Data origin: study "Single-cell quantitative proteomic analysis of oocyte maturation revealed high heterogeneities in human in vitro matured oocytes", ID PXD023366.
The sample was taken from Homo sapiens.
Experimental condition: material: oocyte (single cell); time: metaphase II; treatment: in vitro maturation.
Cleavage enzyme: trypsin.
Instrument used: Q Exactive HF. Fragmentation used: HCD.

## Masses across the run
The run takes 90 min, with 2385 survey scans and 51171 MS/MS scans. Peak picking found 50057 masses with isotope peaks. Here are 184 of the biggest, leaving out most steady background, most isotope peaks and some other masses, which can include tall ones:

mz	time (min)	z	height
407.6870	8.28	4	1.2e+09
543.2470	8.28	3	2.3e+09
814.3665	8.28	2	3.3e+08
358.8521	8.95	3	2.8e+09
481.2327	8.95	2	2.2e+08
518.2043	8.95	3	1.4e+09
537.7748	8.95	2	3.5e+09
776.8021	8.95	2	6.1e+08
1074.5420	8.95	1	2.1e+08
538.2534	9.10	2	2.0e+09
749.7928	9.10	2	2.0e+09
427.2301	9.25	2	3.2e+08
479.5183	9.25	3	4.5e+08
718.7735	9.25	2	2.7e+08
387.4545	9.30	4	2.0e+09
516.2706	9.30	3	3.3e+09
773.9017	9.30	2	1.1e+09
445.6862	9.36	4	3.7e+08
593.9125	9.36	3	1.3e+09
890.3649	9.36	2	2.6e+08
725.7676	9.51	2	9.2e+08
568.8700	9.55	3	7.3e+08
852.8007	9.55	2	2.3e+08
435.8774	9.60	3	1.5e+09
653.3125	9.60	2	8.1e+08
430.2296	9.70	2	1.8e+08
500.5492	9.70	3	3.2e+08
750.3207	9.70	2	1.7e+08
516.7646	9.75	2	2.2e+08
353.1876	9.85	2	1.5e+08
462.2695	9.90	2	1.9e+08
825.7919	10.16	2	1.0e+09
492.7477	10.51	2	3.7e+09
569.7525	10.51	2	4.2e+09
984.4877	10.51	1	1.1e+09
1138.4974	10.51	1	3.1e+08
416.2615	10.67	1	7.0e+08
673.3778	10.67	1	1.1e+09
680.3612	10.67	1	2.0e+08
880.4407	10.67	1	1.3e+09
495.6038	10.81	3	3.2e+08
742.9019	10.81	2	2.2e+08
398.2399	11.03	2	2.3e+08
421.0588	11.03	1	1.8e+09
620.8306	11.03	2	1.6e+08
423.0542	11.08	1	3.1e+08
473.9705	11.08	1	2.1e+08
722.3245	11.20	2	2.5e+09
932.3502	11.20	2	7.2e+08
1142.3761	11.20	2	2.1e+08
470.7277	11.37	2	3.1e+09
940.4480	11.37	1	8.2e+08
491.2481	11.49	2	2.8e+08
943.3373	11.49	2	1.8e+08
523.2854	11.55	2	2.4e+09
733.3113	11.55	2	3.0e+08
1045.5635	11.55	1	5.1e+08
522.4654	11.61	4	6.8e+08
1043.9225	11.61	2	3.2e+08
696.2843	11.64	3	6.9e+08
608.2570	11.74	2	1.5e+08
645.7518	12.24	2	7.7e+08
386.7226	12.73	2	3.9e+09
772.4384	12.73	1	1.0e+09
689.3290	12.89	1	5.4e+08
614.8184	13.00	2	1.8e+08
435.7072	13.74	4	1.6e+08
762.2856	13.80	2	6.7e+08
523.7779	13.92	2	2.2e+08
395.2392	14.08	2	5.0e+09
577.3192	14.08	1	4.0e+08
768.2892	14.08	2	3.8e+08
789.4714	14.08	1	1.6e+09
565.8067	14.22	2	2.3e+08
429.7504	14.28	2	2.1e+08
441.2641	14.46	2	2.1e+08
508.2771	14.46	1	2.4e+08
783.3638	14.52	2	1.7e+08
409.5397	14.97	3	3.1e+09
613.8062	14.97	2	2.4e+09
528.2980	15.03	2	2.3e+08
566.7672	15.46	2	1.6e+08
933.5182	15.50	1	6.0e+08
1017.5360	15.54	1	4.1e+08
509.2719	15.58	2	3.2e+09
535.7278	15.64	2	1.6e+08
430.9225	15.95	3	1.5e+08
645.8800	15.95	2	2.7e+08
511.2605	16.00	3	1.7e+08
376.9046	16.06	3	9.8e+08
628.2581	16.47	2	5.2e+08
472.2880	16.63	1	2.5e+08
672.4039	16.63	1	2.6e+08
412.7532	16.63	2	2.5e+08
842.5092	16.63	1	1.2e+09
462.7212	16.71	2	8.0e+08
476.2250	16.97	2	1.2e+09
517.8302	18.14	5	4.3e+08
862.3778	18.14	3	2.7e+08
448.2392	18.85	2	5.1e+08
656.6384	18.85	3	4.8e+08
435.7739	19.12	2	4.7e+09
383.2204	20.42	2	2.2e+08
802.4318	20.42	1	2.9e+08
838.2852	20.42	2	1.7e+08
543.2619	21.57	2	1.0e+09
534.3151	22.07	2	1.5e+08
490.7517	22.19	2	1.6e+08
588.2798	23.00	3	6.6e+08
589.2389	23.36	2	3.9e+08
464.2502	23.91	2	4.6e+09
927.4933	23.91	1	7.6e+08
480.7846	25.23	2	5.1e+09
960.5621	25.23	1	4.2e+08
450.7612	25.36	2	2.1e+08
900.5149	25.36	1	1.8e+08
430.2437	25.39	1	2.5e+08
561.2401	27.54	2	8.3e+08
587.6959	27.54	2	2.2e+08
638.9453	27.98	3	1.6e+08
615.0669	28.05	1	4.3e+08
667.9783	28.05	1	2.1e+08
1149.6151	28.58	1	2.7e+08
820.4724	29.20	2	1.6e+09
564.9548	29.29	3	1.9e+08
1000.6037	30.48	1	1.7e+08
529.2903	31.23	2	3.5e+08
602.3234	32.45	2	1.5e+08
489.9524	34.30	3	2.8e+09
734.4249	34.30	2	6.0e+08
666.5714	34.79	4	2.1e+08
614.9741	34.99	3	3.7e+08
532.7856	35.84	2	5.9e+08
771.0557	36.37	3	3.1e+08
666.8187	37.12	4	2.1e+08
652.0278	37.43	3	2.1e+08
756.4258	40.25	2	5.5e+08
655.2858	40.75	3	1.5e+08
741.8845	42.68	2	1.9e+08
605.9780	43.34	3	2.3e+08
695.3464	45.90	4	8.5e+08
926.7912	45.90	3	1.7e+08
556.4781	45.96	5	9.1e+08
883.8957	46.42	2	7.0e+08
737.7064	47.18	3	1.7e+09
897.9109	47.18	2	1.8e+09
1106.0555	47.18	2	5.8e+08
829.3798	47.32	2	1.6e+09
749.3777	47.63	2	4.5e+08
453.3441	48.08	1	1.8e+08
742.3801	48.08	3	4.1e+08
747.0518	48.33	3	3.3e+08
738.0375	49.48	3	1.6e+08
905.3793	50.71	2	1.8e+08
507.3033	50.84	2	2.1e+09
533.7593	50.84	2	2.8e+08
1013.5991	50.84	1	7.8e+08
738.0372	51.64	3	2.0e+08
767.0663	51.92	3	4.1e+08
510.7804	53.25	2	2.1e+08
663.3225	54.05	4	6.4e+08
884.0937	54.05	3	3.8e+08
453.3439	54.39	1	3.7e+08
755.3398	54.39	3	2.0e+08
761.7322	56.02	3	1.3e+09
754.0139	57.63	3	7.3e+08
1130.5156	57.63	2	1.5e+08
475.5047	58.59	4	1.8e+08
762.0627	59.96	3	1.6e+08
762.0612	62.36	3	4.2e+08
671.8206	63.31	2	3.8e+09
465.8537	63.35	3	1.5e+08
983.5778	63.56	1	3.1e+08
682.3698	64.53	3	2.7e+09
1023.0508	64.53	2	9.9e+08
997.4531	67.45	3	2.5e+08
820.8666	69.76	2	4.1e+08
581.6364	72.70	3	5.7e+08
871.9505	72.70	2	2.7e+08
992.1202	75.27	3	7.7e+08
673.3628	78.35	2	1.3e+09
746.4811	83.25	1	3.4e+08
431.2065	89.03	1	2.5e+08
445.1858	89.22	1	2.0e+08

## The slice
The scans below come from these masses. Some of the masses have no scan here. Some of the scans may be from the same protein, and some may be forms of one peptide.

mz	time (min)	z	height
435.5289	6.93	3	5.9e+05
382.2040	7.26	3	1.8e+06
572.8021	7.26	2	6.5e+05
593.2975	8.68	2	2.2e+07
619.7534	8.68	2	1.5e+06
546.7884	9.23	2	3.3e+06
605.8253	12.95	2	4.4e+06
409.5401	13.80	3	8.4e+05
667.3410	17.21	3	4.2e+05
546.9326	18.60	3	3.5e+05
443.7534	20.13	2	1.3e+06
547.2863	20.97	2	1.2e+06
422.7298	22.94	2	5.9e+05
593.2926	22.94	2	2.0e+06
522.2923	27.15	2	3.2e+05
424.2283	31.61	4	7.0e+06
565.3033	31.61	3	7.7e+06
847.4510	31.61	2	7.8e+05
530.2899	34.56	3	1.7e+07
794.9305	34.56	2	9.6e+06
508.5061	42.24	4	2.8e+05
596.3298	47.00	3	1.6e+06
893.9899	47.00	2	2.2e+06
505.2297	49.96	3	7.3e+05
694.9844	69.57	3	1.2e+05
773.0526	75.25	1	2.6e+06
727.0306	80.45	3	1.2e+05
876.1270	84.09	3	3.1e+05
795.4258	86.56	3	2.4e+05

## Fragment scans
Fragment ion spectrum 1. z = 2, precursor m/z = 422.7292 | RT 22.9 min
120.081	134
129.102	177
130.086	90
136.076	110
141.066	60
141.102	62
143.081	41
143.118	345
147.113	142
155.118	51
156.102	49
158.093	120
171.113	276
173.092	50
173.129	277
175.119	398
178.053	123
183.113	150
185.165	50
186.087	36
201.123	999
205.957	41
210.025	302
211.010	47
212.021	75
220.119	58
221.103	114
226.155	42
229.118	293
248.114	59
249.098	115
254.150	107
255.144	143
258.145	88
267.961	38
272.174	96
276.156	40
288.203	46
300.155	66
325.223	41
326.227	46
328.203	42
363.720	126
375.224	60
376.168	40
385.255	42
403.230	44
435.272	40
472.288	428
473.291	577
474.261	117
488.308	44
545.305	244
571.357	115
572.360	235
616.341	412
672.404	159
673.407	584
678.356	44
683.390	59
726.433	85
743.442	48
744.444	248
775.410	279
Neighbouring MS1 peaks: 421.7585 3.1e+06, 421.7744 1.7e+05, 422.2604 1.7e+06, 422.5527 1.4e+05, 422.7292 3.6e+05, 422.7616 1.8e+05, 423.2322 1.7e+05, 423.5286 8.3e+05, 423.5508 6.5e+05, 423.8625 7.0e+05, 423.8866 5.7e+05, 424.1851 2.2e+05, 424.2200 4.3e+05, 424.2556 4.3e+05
Assigned peaks: [(175.119, "y_1"), (403.230, "y_3"), (545.305, "y_5"), (616.341, "y_6"), (229.118, "b_2"), (300.155, "b_3"), (158.093, "y_1-NH3"), (201.123, "a_2")]
Candidates:
#1 DLAAAIDR [very strong]
Looks chimeric with: VATVSLPR (2+, m/z 421.76): b_2 171.113, y_2 272.174, y_3 385.255, y_4 472.288, y_5 571.357, y_6 672.404, y_7 743.442

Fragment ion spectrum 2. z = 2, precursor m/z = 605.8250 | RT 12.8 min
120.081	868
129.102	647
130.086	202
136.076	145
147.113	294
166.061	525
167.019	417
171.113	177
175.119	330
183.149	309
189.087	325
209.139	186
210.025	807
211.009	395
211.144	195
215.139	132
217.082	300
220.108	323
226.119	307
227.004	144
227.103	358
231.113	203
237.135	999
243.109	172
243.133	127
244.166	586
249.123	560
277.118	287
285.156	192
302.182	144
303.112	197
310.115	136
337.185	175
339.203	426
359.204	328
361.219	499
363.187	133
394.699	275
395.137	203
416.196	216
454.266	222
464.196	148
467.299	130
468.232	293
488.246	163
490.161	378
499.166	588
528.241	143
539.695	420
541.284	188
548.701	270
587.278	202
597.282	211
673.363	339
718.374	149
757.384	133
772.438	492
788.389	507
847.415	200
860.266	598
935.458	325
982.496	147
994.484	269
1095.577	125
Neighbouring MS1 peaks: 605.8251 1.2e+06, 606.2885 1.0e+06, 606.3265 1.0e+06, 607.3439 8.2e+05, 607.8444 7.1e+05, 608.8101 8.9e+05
Assigned peaks: [(454.266, "y_4"), (171.113, "b_2"), (285.156, "b_3"), (528.241, "b_5"), (757.384, "b_7"), (1095.577, "b_10"), (226.119, "y_2-H2O"), (227.103, "y_2-NH3"), (339.203, "y_3-H2O")]
Candidates:
#1 IGNQDTKPLQP [strong]
Looks chimeric with: SEFEQNLSEK (2+, m/z 605.78): y_1 147.113, b_2 217.082, y_3 363.187, y_6 718.374, y_7 847.415, y_8 994.484

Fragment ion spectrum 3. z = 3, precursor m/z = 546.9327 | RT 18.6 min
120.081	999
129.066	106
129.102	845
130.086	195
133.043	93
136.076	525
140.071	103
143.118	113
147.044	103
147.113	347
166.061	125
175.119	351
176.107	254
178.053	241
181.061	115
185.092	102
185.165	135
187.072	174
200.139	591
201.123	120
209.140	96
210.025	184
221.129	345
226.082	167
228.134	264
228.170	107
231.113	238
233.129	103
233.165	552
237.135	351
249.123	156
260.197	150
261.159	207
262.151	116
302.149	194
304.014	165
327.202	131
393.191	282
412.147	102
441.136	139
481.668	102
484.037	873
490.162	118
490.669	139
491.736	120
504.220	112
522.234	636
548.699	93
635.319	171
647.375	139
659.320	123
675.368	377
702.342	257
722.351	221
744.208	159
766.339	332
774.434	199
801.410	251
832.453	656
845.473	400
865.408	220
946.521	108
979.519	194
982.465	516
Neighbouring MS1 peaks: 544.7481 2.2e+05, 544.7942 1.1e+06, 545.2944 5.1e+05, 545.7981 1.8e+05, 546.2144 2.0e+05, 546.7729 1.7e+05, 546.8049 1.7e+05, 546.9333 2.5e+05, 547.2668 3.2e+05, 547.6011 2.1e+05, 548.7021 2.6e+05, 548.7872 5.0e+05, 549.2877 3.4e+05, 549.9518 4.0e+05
Assigned peaks: [(175.119, "y_1"), (262.151, "y_2"), (393.191, "y_3"), (522.234, "y_4"), (635.319, "y_5"), (722.351, "y_6"), (982.465, "y_8"), (491.736, "y_8^2"), (504.220, "y_4-H2O"), (226.082, "b_2-H2O"), (412.147, "b_4-H2O"), (136.076, "immonium Y")]
Candidates:
#1 ENGEVKPYSIEMSR [very strong]

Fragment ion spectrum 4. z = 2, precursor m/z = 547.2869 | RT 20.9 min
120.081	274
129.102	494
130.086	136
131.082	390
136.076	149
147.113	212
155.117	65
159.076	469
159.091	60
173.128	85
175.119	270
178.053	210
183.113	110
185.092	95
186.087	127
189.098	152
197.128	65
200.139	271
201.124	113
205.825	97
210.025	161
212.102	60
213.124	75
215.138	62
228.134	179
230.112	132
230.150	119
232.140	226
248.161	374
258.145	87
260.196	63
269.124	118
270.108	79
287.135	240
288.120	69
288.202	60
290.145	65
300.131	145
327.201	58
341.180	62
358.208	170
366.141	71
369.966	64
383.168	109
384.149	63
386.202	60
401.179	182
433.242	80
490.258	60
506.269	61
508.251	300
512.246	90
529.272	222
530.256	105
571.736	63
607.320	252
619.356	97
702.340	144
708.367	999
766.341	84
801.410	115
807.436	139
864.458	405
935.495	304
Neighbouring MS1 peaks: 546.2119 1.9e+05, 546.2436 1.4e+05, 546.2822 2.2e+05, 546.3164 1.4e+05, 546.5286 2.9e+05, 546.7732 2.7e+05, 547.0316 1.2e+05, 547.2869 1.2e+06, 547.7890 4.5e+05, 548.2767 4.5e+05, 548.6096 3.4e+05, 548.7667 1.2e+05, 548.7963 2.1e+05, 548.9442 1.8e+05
Assigned peaks: [(175.119, "y_1"), (232.140, "y_2"), (508.251, "y_4"), (607.320, "y_5"), (708.367, "y_6"), (807.436, "y_7"), (864.458, "y_8"), (935.495, "y_9"), (159.076, "b_2"), (230.112, "b_3"), (287.135, "b_4"), (386.202, "b_5"), (212.102, "b_3-H2O"), (269.124, "b_4-H2O"), (131.082, "a_2"), (358.208, "a_5"), (173.128, "internal VT-CO"), (183.113, "internal VT-H2O"), (201.124, "internal VT"), (228.134, "internal AGV"), (258.145, "internal GVT"), (120.081, "immonium F")]
Candidates:
#1 SAAGVTVFEGR [very strong]

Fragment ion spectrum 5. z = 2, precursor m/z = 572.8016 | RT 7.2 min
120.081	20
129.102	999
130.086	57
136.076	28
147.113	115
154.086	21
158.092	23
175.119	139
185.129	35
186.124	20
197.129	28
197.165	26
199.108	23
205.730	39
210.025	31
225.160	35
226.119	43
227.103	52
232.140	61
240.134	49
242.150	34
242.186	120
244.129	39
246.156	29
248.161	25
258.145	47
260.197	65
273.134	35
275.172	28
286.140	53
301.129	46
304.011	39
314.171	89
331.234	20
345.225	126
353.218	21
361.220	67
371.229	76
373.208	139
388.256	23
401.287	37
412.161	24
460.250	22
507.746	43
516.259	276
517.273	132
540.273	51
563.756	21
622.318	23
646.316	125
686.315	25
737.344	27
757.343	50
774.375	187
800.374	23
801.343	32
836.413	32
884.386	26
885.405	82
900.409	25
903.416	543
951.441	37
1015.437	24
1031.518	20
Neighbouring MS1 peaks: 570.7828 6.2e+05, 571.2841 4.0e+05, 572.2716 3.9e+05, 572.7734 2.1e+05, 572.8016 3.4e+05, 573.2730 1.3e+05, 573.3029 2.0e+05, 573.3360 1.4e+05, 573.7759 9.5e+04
Assigned peaks: [(175.119, "y_1"), (246.156, "y_2"), (345.225, "y_3"), (460.250, "y_4"), (517.273, "y_5"), (646.316, "y_6"), (774.375, "y_7"), (903.416, "y_8"), (1031.518, "y_9"), (516.259, "y_9^2"), (242.186, "b_2"), (371.229, "b_3"), (800.374, "b_7"), (158.092, "y_1-NH3"), (757.343, "y_7-NH3"), (885.405, "y_8-H2O"), (507.746, "y_9-NH3^2"), (225.160, "b_2-NH3"), (353.218, "b_3-H2O"), (240.134, "internal KE-H2O"), (258.145, "internal KE"), (286.140, "internal DVA")]
Candidates:
#1 LKEQEGDVAR [very strong]
Looks chimeric with: KDVDGAYM[Oxidation]TK (2+, m/z 572.27): y_1 147.113, b_2 244.129, y_2 248.161, y_6 686.315, y_7 801.343, y_8 900.409, y_9 1015.437

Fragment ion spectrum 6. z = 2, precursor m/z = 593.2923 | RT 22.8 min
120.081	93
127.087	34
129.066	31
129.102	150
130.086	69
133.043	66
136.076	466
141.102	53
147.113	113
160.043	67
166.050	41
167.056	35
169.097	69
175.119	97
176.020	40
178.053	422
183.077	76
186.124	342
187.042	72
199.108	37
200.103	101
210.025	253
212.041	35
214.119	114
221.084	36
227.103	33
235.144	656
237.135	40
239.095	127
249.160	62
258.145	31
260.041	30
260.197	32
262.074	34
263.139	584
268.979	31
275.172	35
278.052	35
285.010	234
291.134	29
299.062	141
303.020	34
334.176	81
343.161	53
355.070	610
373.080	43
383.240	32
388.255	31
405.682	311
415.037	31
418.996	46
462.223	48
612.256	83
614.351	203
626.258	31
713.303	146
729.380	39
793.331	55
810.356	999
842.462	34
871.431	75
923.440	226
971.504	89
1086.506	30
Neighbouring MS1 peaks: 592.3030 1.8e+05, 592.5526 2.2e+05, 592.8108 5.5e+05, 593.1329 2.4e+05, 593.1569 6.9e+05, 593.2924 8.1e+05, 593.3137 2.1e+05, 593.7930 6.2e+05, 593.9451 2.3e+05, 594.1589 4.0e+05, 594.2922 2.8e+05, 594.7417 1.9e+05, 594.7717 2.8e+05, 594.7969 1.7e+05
Assigned peaks: [(175.119, "y_1"), (612.256, "y_4"), (713.303, "y_5"), (810.356, "y_6"), (405.682, "y_6^2"), (923.440, "y_7"), (462.223, "y_7^2"), (1086.506, "y_8"), (263.139, "b_2"), (793.331, "y_6-NH3"), (235.144, "a_2"), (199.108, "internal PT"), (133.043, "immonium C(cam)"), (136.076, "immonium Y")]
Candidates:
#1 VYLPTNC[Carbamidomethyl]YR [very strong]

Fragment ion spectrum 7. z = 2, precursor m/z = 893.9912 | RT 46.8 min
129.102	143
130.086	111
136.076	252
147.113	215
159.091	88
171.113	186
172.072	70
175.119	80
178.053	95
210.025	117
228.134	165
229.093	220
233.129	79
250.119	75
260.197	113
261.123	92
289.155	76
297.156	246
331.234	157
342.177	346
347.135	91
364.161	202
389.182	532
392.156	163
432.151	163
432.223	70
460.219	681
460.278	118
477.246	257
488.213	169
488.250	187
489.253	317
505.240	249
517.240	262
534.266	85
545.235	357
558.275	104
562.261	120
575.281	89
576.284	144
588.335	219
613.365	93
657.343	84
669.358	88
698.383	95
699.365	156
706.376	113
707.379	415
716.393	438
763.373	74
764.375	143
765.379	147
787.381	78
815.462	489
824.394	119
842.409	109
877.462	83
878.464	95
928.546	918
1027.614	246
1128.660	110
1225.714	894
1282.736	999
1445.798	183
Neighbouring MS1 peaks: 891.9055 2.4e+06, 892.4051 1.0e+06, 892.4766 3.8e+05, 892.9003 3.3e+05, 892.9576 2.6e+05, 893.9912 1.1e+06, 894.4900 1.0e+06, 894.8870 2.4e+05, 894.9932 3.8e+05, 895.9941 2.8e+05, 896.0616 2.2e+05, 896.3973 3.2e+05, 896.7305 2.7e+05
Assigned peaks: [(147.113, "y_1"), (260.197, "y_2"), (331.234, "y_3"), (460.278, "y_4"), (588.335, "y_5"), (716.393, "y_6"), (815.462, "y_7"), (928.546, "y_8"), (1027.614, "y_9"), (1128.660, "y_10"), (1225.714, "y_11"), (613.365, "y_11^2"), (1282.736, "y_12"), (1445.798, "y_13"), (171.113, "b_2"), (228.134, "b_3"), (342.177, "b_4"), (505.240, "b_5"), (562.261, "b_6"), (129.102, "y_1-H2O"), (130.086, "y_1-NH3"), (698.383, "y_6-H2O"), (699.365, "y_6-NH3"), (488.213, "b_5-NH3"), (545.235, "b_6-NH3"), (842.409, "b_9-NH3"), (477.246, "a_5"), (534.266, "a_6"), (172.072, "internal GN"), (229.093, "internal GGN"), (392.156, "internal GGNY"), (136.076, "immonium Y")]
Candidates:
#1 LGGNYGPTVLVQQEALK [very strong]

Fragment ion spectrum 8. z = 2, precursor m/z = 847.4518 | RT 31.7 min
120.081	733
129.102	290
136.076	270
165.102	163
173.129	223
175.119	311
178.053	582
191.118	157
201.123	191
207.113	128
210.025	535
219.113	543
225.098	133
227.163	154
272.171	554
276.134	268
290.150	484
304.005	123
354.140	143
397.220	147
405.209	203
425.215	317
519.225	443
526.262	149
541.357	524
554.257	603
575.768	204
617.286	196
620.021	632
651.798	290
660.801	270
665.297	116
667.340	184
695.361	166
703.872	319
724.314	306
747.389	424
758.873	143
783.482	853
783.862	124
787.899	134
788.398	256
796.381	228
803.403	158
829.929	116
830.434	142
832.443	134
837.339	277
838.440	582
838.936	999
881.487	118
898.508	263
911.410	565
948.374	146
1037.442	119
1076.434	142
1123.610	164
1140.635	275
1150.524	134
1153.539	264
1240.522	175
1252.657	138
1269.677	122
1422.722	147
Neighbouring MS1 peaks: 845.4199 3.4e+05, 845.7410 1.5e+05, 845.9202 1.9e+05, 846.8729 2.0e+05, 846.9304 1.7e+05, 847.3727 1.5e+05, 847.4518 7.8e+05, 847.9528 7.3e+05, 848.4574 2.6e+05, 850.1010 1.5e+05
Assigned peaks: [(175.119, "y_1"), (272.171, "y_2"), (541.357, "y_4"), (783.482, "y_6"), (898.508, "y_7"), (1140.635, "y_9"), (1269.677, "y_10"), (703.872, "y_11^2"), (747.389, "y_12^2"), (201.123, "b_2"), (425.215, "b_4"), (554.257, "b_5"), (667.340, "b_6"), (796.381, "b_7"), (911.410, "b_8"), (1153.539, "b_10"), (1422.722, "b_12"), (881.487, "y_7-NH3"), (1123.610, "y_9-NH3"), (1252.657, "y_10-NH3"), (695.361, "y_11-NH3^2"), (173.129, "a_2"), (397.220, "a_4"), (526.262, "a_5"), (838.440, "precursor-H2O^2"), (838.936, "precursor-NH3^2"), (225.098, "internal SH"), (354.140, "internal SHE")]
Candidates:
#1 SLSHELEDLEIRPR [very strong]
Looks chimeric with: FAAYFQQGDMESNGK (2+, m/z 846.87): b_2 219.113, b_3 290.150, y_4 405.209, y_8 837.339, y_11 1240.522

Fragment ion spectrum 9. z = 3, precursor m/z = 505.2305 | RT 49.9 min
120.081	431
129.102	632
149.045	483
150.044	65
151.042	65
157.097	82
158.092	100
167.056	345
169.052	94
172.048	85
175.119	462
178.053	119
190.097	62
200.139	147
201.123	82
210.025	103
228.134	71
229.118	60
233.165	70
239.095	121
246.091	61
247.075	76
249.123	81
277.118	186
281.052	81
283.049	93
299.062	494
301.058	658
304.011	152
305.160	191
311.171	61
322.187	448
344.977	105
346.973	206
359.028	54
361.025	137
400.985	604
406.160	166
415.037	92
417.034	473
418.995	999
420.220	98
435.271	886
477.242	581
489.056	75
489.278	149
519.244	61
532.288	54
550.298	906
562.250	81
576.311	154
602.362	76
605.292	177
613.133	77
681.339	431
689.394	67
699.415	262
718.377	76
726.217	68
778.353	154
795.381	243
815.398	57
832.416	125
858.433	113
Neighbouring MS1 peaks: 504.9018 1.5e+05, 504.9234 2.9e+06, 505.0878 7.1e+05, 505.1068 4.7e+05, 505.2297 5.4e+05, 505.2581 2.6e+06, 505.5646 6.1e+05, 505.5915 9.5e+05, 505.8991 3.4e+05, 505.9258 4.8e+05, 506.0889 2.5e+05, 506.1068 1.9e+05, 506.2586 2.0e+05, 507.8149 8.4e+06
Assigned peaks: [(175.119, "y_1"), (420.220, "y_4"), (477.242, "y_5"), (576.311, "y_6"), (689.394, "y_7"), (613.133, "b_5"), (726.217, "b_6"), (158.092, "y_1-NH3")]
Candidates:
#1 SDIDEIVLVGGSTR plus an iron(III) ion in place of three protons (+52.911 Da), site not determined [weak]

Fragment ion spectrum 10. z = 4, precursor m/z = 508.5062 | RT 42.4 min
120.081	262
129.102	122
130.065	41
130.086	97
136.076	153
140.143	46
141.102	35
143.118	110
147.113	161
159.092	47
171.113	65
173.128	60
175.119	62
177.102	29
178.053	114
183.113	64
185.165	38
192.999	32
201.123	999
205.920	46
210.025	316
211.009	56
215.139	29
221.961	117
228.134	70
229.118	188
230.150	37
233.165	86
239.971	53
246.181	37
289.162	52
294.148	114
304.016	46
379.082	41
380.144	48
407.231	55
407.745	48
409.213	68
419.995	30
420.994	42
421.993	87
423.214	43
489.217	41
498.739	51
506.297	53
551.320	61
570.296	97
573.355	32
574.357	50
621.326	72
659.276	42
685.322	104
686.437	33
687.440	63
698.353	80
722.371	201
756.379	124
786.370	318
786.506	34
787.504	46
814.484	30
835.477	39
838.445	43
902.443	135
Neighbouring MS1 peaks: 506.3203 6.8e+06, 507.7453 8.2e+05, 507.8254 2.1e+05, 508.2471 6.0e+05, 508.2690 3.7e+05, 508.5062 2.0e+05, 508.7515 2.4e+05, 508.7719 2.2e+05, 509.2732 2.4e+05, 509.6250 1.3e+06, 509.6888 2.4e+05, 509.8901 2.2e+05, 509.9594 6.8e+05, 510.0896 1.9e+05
Assigned peaks: [(147.113, "y_1"), (902.443, "y_16^2"), (171.113, "b_2"), (228.134, "b_3"), (659.276, "b_12^2"), (129.102, "y_1-H2O"), (130.086, "y_1-NH3"), (143.118, "a_2"), (120.081, "immonium F")]
Candidates:
#1 AVGPHQFLGDQEAIQAAIK with a calcium ion in place of two protons (+37.947 Da) (unlocalised) [very weak]

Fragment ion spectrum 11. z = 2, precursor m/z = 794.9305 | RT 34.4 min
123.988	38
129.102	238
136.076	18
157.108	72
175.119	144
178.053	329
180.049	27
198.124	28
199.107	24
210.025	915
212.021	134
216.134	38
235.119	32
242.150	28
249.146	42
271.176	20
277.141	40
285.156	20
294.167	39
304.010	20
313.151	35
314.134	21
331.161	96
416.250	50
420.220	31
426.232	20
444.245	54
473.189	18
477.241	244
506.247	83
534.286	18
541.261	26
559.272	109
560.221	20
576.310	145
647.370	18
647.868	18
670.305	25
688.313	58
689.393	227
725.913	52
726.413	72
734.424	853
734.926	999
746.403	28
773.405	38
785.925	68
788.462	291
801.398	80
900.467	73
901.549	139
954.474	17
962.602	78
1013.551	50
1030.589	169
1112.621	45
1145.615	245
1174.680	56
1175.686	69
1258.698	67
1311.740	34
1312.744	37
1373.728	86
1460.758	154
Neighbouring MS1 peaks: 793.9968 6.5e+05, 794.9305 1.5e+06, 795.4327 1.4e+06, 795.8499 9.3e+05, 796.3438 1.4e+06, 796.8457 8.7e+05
Assigned peaks: [(175.119, "y_1"), (420.220, "y_4"), (477.241, "y_5"), (576.310, "y_6"), (689.393, "y_7"), (788.462, "y_8"), (901.549, "y_9"), (1030.589, "y_10"), (1145.615, "y_11"), (1258.698, "y_12"), (1373.728, "y_13"), (1460.758, "y_14"), (216.134, "b_2"), (331.161, "b_3"), (444.245, "b_4"), (559.272, "b_5"), (688.313, "b_6"), (801.398, "b_7"), (900.467, "b_8"), (1013.551, "b_9"), (1112.621, "b_10"), (157.108, "y_1-H2O"), (198.124, "b_2-H2O"), (199.107, "b_2-NH3"), (313.151, "b_3-H2O"), (314.134, "b_3-NH3"), (426.232, "b_4-H2O"), (541.261, "b_5-H2O"), (670.305, "b_6-H2O"), (416.250, "a_4"), (773.405, "a_7"), (785.925, "precursor-H2O^2"), (473.189, "internal DIDE")]
Candidates:
#1 KSDIDEIVLVGGSTR [very strong]

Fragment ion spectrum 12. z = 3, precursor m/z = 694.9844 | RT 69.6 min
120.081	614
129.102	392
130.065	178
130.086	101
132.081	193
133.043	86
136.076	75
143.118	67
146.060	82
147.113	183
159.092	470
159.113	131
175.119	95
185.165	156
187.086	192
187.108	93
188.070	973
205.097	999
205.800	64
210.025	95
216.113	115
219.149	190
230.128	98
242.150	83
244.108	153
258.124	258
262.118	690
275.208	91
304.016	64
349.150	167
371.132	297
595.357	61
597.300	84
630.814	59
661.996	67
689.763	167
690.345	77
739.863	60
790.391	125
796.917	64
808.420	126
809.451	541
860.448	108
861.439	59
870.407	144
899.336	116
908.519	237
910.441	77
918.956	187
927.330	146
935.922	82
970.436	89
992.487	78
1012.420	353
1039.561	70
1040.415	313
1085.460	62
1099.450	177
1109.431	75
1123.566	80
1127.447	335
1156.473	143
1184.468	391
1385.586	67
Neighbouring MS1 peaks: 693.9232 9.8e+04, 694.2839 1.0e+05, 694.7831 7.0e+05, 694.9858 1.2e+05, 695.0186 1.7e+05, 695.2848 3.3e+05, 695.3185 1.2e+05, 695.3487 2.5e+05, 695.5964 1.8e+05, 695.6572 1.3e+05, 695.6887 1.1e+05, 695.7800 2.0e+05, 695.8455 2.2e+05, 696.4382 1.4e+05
Assigned peaks: [(175.119, "y_1"), (970.436, "y_7"), (1085.460, "y_8"), (1385.586, "y_11"), (258.124, "b_2"), (230.128, "a_2"), (120.081, "immonium F"), (133.043, "immonium C(cam)"), (159.092, "immonium W")]
Candidates:
#1 AWLQAQGGWDGFC[Carbamidomethyl]HFFR [strong]
Looks chimeric with: LVRPEVDVMC[Carbamidomethyl]TAFHDNEETFLKK (4+, m/z 695.35): y_1 147.113, y_2 275.208, b_5 595.357, b_7 809.451, b_8 908.519, b_9 1039.561, y_9 1123.566

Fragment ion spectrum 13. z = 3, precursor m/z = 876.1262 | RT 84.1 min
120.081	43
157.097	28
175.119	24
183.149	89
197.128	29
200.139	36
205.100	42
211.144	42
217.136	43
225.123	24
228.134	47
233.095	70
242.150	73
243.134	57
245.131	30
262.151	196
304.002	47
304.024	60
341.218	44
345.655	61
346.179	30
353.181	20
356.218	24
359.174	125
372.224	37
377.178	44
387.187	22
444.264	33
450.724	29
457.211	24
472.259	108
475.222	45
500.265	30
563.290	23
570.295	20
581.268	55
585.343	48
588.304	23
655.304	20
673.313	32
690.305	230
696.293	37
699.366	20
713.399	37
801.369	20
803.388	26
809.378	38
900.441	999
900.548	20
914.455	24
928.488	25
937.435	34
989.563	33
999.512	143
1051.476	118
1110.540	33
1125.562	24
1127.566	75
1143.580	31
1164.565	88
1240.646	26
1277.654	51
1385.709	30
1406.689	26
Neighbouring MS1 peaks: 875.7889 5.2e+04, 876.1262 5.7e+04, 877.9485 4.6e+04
Assigned peaks: [(175.119, "y_1"), (262.151, "y_2"), (377.178, "y_3"), (690.305, "y_6"), (345.655, "y_6^2"), (803.388, "y_7"), (900.441, "y_8"), (450.724, "y_8^2"), (1127.566, "y_10"), (1240.646, "y_11"), (245.131, "b_2"), (359.174, "b_3"), (472.259, "b_4"), (585.343, "b_5"), (713.399, "b_6"), (928.488, "b_9"), (1143.580, "b_12"), (1385.709, "b_14"), (1110.540, "y_10-NH3"), (1125.562, "b_12-H2O"), (217.136, "a_2"), (444.264, "a_4"), (183.149, "internal PL-CO"), (197.128, "internal VP"), (200.139, "internal IN-CO"), (211.144, "internal PL"), (225.123, "internal LE-H2O"), (228.134, "internal IN"), (242.150, "internal LQ"), (243.134, "internal LE"), (341.218, "internal INL"), (356.218, "internal LEL"), (387.187, "internal SGLE")]
Candidates:
#1 MINLLQSGAASGLELQVPLPSEDSR selected as M+1 [very strong]

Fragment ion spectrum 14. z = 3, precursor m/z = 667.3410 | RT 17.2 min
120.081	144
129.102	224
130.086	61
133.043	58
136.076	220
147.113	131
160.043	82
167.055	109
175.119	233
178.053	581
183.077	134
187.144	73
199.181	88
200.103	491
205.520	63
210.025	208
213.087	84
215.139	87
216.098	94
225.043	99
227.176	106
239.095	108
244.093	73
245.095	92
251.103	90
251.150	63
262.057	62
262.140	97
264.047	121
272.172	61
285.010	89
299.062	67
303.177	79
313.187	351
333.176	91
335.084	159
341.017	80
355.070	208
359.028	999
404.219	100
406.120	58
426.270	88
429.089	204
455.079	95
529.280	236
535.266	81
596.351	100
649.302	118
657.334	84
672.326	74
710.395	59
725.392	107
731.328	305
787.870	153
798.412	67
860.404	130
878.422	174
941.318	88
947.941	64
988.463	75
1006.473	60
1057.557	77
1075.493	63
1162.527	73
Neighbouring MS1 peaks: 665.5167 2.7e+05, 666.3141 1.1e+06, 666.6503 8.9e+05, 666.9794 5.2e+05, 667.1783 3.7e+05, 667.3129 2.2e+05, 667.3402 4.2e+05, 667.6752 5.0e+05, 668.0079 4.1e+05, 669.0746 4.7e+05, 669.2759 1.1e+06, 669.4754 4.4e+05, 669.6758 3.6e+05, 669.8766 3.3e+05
Assigned peaks: [(175.119, "y_1"), (303.177, "y_2"), (535.266, "y_4"), (672.326, "y_5"), (860.404, "y_7"), (988.463, "y_8"), (1075.493, "y_9"), (1162.527, "y_10"), (731.328, "y_14^2"), (787.870, "y_15^2"), (200.103, "b_2"), (313.187, "b_3"), (426.270, "b_4"), (183.077, "b_2-NH3")]
Candidates:
#1 AQLLIGAGNSSQSTHMTQR [very strong]

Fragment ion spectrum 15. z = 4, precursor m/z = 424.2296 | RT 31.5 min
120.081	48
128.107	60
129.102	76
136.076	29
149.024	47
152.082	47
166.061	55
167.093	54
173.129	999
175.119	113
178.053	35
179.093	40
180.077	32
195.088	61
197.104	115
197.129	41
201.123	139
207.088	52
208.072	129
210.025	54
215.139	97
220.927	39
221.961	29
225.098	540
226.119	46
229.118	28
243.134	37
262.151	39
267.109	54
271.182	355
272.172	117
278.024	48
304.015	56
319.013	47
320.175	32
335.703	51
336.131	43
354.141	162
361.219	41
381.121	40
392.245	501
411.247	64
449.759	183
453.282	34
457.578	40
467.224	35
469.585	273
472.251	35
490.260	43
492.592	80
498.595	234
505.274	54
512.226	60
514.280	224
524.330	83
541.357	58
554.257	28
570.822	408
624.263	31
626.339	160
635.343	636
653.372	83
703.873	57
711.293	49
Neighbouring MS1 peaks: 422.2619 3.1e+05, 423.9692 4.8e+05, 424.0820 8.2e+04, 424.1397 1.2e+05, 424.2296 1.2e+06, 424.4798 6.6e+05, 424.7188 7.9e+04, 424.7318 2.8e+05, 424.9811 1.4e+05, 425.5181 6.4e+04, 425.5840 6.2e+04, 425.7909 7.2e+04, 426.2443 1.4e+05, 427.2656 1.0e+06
Same neutral mass as scan 8, at another charge and at about the same time. The peaks in common include scan 8's b_2, b_5, y_1, y_2, y_4 and y_11^2.
Assigned peaks: [(175.119, "y_1"), (272.172, "y_2"), (541.357, "y_4"), (271.182, "y_4^2"), (335.703, "y_5^2"), (392.245, "y_6^2"), (449.759, "y_7^2"), (514.280, "y_8^2"), (570.822, "y_9^2"), (635.343, "y_10^2"), (703.873, "y_11^2"), (469.585, "y_11^3"), (498.595, "y_12^3"), (201.123, "b_2"), (554.257, "b_5"), (411.247, "y_3-NH3"), (524.330, "y_4-NH3"), (653.372, "y_5-NH3"), (505.274, "y_8-H2O^2"), (626.339, "y_10-H2O^2"), (173.129, "a_2"), (197.104, "internal SH-CO"), (207.088, "internal SH-H2O"), (215.139, "internal EL-CO"), (225.098, "internal SH"), (229.118, "internal DL"), (243.134, "internal EL"), (267.109, "internal HE"), (336.131, "internal SHE-H2O"), (354.141, "internal SHE"), (467.224, "internal LSHE")]
Candidates:
#1 SLSHELEDLEIRPR [very strong]

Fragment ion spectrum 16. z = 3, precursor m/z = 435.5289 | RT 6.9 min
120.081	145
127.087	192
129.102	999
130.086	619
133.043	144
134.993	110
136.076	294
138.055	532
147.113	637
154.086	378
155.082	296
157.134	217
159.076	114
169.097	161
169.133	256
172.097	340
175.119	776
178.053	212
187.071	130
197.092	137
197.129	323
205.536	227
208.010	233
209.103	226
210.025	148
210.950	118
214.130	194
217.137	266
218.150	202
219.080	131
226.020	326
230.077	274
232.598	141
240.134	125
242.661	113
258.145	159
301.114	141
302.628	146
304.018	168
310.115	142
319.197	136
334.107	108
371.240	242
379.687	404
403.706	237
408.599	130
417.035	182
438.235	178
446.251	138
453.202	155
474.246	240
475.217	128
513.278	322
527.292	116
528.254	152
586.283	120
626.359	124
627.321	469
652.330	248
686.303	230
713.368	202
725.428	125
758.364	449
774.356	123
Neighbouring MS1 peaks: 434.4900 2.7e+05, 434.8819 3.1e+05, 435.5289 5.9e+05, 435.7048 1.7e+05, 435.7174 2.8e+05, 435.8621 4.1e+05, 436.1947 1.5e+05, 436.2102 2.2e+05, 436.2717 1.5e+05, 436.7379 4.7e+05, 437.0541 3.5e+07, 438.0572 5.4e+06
Assigned peaks: [(147.113, "y_1"), (218.150, "y_2"), (319.197, "y_3"), (513.278, "y_5"), (758.364, "y_7"), (379.687, "y_7^2"), (453.202, "y_8^2"), (129.102, "y_1-H2O"), (130.086, "y_1-NH3"), (197.092, "b_2-NH3")]
Candidates:
#1 VNDAM[Oxidation]NMGHTAK [moderate]
#2 VNDAMNM[Oxidation]GHTAK [very weak]
The site of the modification is ambiguous.

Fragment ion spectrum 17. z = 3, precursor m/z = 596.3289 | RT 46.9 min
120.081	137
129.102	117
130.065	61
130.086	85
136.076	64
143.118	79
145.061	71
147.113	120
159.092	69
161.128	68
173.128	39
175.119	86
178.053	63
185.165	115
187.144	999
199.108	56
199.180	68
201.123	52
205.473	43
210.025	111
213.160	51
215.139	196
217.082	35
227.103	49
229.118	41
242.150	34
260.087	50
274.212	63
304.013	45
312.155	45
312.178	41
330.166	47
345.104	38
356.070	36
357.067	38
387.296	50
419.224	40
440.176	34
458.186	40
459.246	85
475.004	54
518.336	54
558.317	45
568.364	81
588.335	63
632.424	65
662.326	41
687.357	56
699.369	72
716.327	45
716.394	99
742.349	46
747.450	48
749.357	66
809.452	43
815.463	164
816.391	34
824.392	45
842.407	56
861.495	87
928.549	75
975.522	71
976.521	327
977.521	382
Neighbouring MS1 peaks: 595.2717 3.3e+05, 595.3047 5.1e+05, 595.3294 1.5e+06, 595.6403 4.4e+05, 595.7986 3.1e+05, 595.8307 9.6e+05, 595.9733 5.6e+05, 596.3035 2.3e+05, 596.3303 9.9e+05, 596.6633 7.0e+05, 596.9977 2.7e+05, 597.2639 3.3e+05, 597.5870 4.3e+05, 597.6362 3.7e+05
The same neutral mass as scan 7, at another charge and at about the same time. Recurring here: scan 7's y_1, y_5, y_6, y_7 and y_8.
Assigned peaks: [(147.113, "y_1"), (588.335, "y_5"), (716.394, "y_6"), (815.463, "y_7"), (928.549, "y_8"), (129.102, "y_1-H2O"), (130.086, "y_1-NH3"), (699.369, "y_6-NH3"), (742.349, "b_8-H2O"), (842.407, "b_9-NH3"), (143.118, "a_2"), (136.076, "immonium Y")]
Candidates:
#1 LGGNYGPTVLVQQEALK [strong]

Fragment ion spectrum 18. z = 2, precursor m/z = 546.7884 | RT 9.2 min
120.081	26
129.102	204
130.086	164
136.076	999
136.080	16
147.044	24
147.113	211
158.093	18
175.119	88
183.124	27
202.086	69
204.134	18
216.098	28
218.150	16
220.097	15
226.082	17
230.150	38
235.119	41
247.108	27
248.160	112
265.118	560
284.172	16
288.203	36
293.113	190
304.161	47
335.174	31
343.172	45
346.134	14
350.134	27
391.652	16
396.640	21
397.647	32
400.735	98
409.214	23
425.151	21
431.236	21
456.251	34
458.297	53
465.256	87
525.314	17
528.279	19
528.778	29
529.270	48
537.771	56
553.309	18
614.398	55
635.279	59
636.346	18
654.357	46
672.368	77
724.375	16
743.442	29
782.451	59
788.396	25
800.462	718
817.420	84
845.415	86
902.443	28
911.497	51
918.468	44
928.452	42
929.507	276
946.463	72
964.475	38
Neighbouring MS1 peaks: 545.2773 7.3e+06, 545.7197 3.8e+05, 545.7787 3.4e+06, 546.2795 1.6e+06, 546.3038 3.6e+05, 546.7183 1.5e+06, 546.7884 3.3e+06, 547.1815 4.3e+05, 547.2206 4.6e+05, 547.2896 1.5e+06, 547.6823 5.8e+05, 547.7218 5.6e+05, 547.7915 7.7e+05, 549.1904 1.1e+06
Assigned peaks: [(147.113, "y_1"), (248.160, "y_2"), (458.297, "y_4"), (614.398, "y_5"), (743.442, "y_6"), (800.462, "y_7"), (400.735, "y_7^2"), (929.507, "y_8"), (465.256, "y_8^2"), (293.113, "b_2"), (350.134, "b_3"), (635.279, "b_5"), (845.415, "b_7"), (946.463, "b_8"), (129.102, "y_1-H2O"), (130.086, "y_1-NH3"), (230.150, "y_2-H2O"), (782.451, "y_7-H2O"), (911.497, "y_8-H2O"), (456.251, "y_8-H2O^2"), (928.452, "b_8-H2O"), (265.118, "a_2"), (817.420, "a_7"), (918.468, "a_8"), (343.172, "internal GER"), (136.076, "immonium Y")]
Candidates:
#1 YEGERPLTK [very strong]

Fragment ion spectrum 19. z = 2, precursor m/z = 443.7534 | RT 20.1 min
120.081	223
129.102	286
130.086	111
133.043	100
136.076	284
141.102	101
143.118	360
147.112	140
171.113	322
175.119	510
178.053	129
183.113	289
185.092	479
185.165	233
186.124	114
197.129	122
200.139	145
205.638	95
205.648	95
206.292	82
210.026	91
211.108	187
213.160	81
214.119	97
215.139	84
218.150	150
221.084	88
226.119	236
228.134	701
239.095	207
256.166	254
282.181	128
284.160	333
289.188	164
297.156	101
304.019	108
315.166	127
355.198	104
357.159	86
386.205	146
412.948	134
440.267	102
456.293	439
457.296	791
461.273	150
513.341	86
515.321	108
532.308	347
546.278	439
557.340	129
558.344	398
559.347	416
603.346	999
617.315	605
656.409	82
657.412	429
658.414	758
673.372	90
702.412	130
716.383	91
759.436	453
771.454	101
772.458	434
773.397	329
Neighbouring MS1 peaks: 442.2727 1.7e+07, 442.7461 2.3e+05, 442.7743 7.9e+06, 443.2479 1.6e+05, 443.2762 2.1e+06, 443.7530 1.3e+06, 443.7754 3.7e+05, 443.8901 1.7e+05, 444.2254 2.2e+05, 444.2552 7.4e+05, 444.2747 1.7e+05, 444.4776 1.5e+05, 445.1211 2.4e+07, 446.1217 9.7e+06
Assigned peaks: [(147.112, "y_1"), (218.150, "y_2"), (289.188, "y_3"), (461.273, "y_5"), (532.308, "y_6"), (603.346, "y_7"), (702.412, "y_8"), (185.092, "b_2"), (284.160, "b_3"), (355.198, "b_4"), (129.102, "y_1-H2O"), (130.086, "y_1-NH3"), (200.139, "y_2-H2O"), (256.166, "a_3"), (214.119, "internal AAA"), (315.166, "internal AATA")]
Candidates:
#1 [Acetyl]-AAVAATAAAK [very strong]

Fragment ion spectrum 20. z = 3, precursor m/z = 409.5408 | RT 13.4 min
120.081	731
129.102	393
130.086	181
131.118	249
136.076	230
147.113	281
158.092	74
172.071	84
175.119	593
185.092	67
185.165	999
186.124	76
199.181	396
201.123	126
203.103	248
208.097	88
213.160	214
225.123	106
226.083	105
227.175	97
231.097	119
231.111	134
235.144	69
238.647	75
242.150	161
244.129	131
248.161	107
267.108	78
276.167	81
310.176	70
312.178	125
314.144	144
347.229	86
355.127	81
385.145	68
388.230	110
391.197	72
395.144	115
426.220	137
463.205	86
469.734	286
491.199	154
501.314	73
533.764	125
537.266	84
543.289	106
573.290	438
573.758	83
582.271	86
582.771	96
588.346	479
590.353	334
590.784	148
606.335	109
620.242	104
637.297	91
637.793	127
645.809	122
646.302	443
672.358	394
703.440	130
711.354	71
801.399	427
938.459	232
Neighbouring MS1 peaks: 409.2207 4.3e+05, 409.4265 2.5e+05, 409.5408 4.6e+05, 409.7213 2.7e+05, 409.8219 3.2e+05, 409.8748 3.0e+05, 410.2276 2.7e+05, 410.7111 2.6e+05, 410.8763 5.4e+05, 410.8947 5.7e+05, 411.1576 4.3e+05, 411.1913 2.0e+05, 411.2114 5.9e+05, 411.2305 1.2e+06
Assigned peaks: no ion series assigned
Candidates: unknown

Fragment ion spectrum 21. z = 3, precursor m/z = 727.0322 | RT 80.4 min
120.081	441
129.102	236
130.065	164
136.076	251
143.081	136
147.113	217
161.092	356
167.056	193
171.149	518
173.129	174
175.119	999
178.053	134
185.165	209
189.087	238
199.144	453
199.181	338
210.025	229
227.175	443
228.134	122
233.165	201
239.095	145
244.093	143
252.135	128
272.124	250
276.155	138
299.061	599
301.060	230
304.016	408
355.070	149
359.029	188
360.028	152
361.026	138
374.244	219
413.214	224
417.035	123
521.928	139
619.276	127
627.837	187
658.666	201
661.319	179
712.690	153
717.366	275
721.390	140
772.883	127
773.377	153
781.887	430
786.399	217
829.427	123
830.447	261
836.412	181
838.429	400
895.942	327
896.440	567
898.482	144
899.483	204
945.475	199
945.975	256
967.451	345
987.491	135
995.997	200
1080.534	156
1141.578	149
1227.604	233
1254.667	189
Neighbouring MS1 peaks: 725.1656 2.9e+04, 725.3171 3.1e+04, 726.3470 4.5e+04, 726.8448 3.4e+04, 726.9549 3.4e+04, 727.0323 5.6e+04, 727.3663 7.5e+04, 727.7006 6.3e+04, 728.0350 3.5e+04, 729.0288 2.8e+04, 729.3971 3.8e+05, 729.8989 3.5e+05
Assigned peaks: [(175.119, "y_1"), (717.366, "y_5"), (830.447, "y_6"), (781.887, "y_12^2"), (838.429, "y_13^2"), (895.942, "y_14^2"), (945.475, "y_15^2"), (995.997, "y_16^2"), (189.087, "b_2"), (772.883, "y_12-H2O^2"), (773.377, "y_12-NH3^2"), (829.427, "y_13-H2O^2"), (987.491, "y_16-NH3^2"), (272.124, "b_3-H2O"), (161.092, "a_2"), (896.440, "y_14^2 isotope"), (945.975, "y_15^2 isotope")]
Candidates:
#1 TSTVDLPIENQLLWQIDR and a potassium ion in place of a proton (+37.956 Da), position not fixed by the fragments [weak]

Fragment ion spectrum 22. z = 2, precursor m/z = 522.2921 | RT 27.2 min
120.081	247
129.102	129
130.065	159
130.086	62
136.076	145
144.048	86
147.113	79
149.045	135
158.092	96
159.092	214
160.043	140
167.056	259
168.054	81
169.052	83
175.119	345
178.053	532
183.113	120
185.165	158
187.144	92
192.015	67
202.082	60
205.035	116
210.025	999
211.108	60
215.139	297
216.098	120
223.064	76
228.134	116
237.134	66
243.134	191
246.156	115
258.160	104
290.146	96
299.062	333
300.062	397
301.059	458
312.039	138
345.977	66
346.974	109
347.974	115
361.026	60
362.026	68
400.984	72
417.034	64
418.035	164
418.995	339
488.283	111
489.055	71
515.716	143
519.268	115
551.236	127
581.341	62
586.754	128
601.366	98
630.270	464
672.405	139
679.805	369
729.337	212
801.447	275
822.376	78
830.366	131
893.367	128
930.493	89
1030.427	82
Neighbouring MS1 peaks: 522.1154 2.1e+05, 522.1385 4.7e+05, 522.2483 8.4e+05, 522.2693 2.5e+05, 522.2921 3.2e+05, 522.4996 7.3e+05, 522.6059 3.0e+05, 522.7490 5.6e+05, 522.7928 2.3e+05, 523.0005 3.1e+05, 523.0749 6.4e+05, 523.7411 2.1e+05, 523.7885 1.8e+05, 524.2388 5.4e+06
Assigned peaks: [(175.119, "y_1"), (246.156, "y_2"), (488.283, "y_4"), (601.366, "y_5"), (672.405, "y_6"), (801.447, "y_7"), (930.493, "y_8"), (243.134, "b_2"), (158.092, "y_1-NH3"), (215.139, "a_2")]
Candidates:
#1 LEEALLEAR [very strong]

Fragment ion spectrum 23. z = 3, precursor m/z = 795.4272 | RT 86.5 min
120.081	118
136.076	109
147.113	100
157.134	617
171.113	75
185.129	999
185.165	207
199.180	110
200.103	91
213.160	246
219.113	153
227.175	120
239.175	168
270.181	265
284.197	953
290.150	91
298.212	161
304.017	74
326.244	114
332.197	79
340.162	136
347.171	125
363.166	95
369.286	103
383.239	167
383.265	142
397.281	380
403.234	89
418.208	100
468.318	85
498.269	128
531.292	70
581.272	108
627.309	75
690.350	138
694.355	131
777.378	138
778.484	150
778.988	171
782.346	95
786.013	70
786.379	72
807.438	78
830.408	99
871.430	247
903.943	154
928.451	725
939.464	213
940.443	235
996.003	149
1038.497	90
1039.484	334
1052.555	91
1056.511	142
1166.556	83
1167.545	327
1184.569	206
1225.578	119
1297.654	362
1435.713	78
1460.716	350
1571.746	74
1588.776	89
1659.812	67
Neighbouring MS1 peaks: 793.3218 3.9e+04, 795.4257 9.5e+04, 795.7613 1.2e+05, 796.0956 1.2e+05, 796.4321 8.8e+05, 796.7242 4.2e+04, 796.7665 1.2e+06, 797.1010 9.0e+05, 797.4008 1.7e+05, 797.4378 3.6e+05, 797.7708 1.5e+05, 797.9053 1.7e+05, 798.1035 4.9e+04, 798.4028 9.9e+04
Assigned peaks: [(147.113, "y_1"), (690.350, "y_6"), (777.378, "y_7"), (940.443, "y_8"), (1225.578, "y_11"), (1435.713, "y_13"), (171.113, "b_2"), (270.181, "b_3"), (383.265, "b_4"), (1659.812, "y_15-H2O"), (830.408, "y_15-H2O^2"), (136.076, "immonium Y")]
Candidates:
#1 GLVLINPQNPLGDIYSPDSLMK [strong]

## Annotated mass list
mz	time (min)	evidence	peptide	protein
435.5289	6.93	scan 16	VNDAM[Oxidation]NMGHTAK (site uncertain)	COQ9
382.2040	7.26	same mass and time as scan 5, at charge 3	LKEQEGDVAR	BCL2L10
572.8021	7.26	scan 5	LKEQEGDVAR	BCL2L10
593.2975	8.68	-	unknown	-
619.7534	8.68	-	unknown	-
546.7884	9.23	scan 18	YEGERPLTK	HSPA5
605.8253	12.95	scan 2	IGNQDTKPLQP	DPPA3
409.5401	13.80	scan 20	unknown	-
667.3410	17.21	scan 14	AQLLIGAGNSSQSTHMTQR	DHX58
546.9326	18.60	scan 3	ENGEVKPYSIEMSR	COMMD8
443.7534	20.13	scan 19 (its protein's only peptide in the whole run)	[Acetyl]-AAVAATAAAK	HACD2 (rests on one peptide)
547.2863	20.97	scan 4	SAAGVTVFEGR	KLHL18
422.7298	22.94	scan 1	DLAAAIDR	RARS2
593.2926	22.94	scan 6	VYLPTNC[Carbamidomethyl]YR	ACCSL
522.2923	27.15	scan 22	LEEALLEAR	ACCSL
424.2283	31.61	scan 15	SLSHELEDLEIRPR	OOSP4A
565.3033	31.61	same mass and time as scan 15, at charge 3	SLSHELEDLEIRPR	OOSP4A
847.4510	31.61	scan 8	SLSHELEDLEIRPR	OOSP4A
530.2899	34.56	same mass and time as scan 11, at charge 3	KSDIDEIVLVGGSTR	HSPA5
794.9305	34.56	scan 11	KSDIDEIVLVGGSTR	HSPA5
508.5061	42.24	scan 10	AVGPHQFLGDQEAIQAAIK with a calcium ion in place of two protons (+37.947 Da); the site is not settled (only a guess)	BPGM, if the peptide is right
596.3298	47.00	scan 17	LGGNYGPTVLVQQEALK	BCAT2
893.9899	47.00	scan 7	LGGNYGPTVLVQQEALK	BCAT2
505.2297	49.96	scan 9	SDIDEIVLVGGSTR, carrying an iron(III) ion in place of three protons (+52.911 Da) at an undetermined site (only a guess)	HSPA5, if the peptide is right
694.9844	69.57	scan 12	AWLQAQGGWDGFC[Carbamidomethyl]HFFR	BCL2L10
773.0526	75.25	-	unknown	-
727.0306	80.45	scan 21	TSTVDLPIENQLLWQIDR and a potassium ion in place of a proton (+37.956 Da), position not fixed by the fragments (only a guess)	HSPA4, if the peptide is right
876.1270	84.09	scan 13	MINLLQSGAASGLELQVPLPSEDSR selected as M+1	ACCSL
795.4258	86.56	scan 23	GLVLINPQNPLGDIYSPDSLMK	ACCSL

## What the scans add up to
- Scans 5 and 12: 2 peptides of Bcl-2-like protein 10 (BCL2L10, Q9HD36). These scans cover residues 127-136 and 155-171 of its 204 residues.
- Scans 6, 13, 22 and 23: 4 peptides of Probable inactive 1-aminocyclopropane-1-carboxylate synthase-like protein 2 (ACCSL, Q4AC99). These scans cover residues 78-102, 306-314, 322-343 and 448-456 of its 568 residues.
- Scans 11 and 18: 2 peptides of Endoplasmic reticulum chaperone BiP (HSPA5, P11021). These scans cover residues 353-367 and 466-474 of its 654 residues. Scan 9 may belong here too.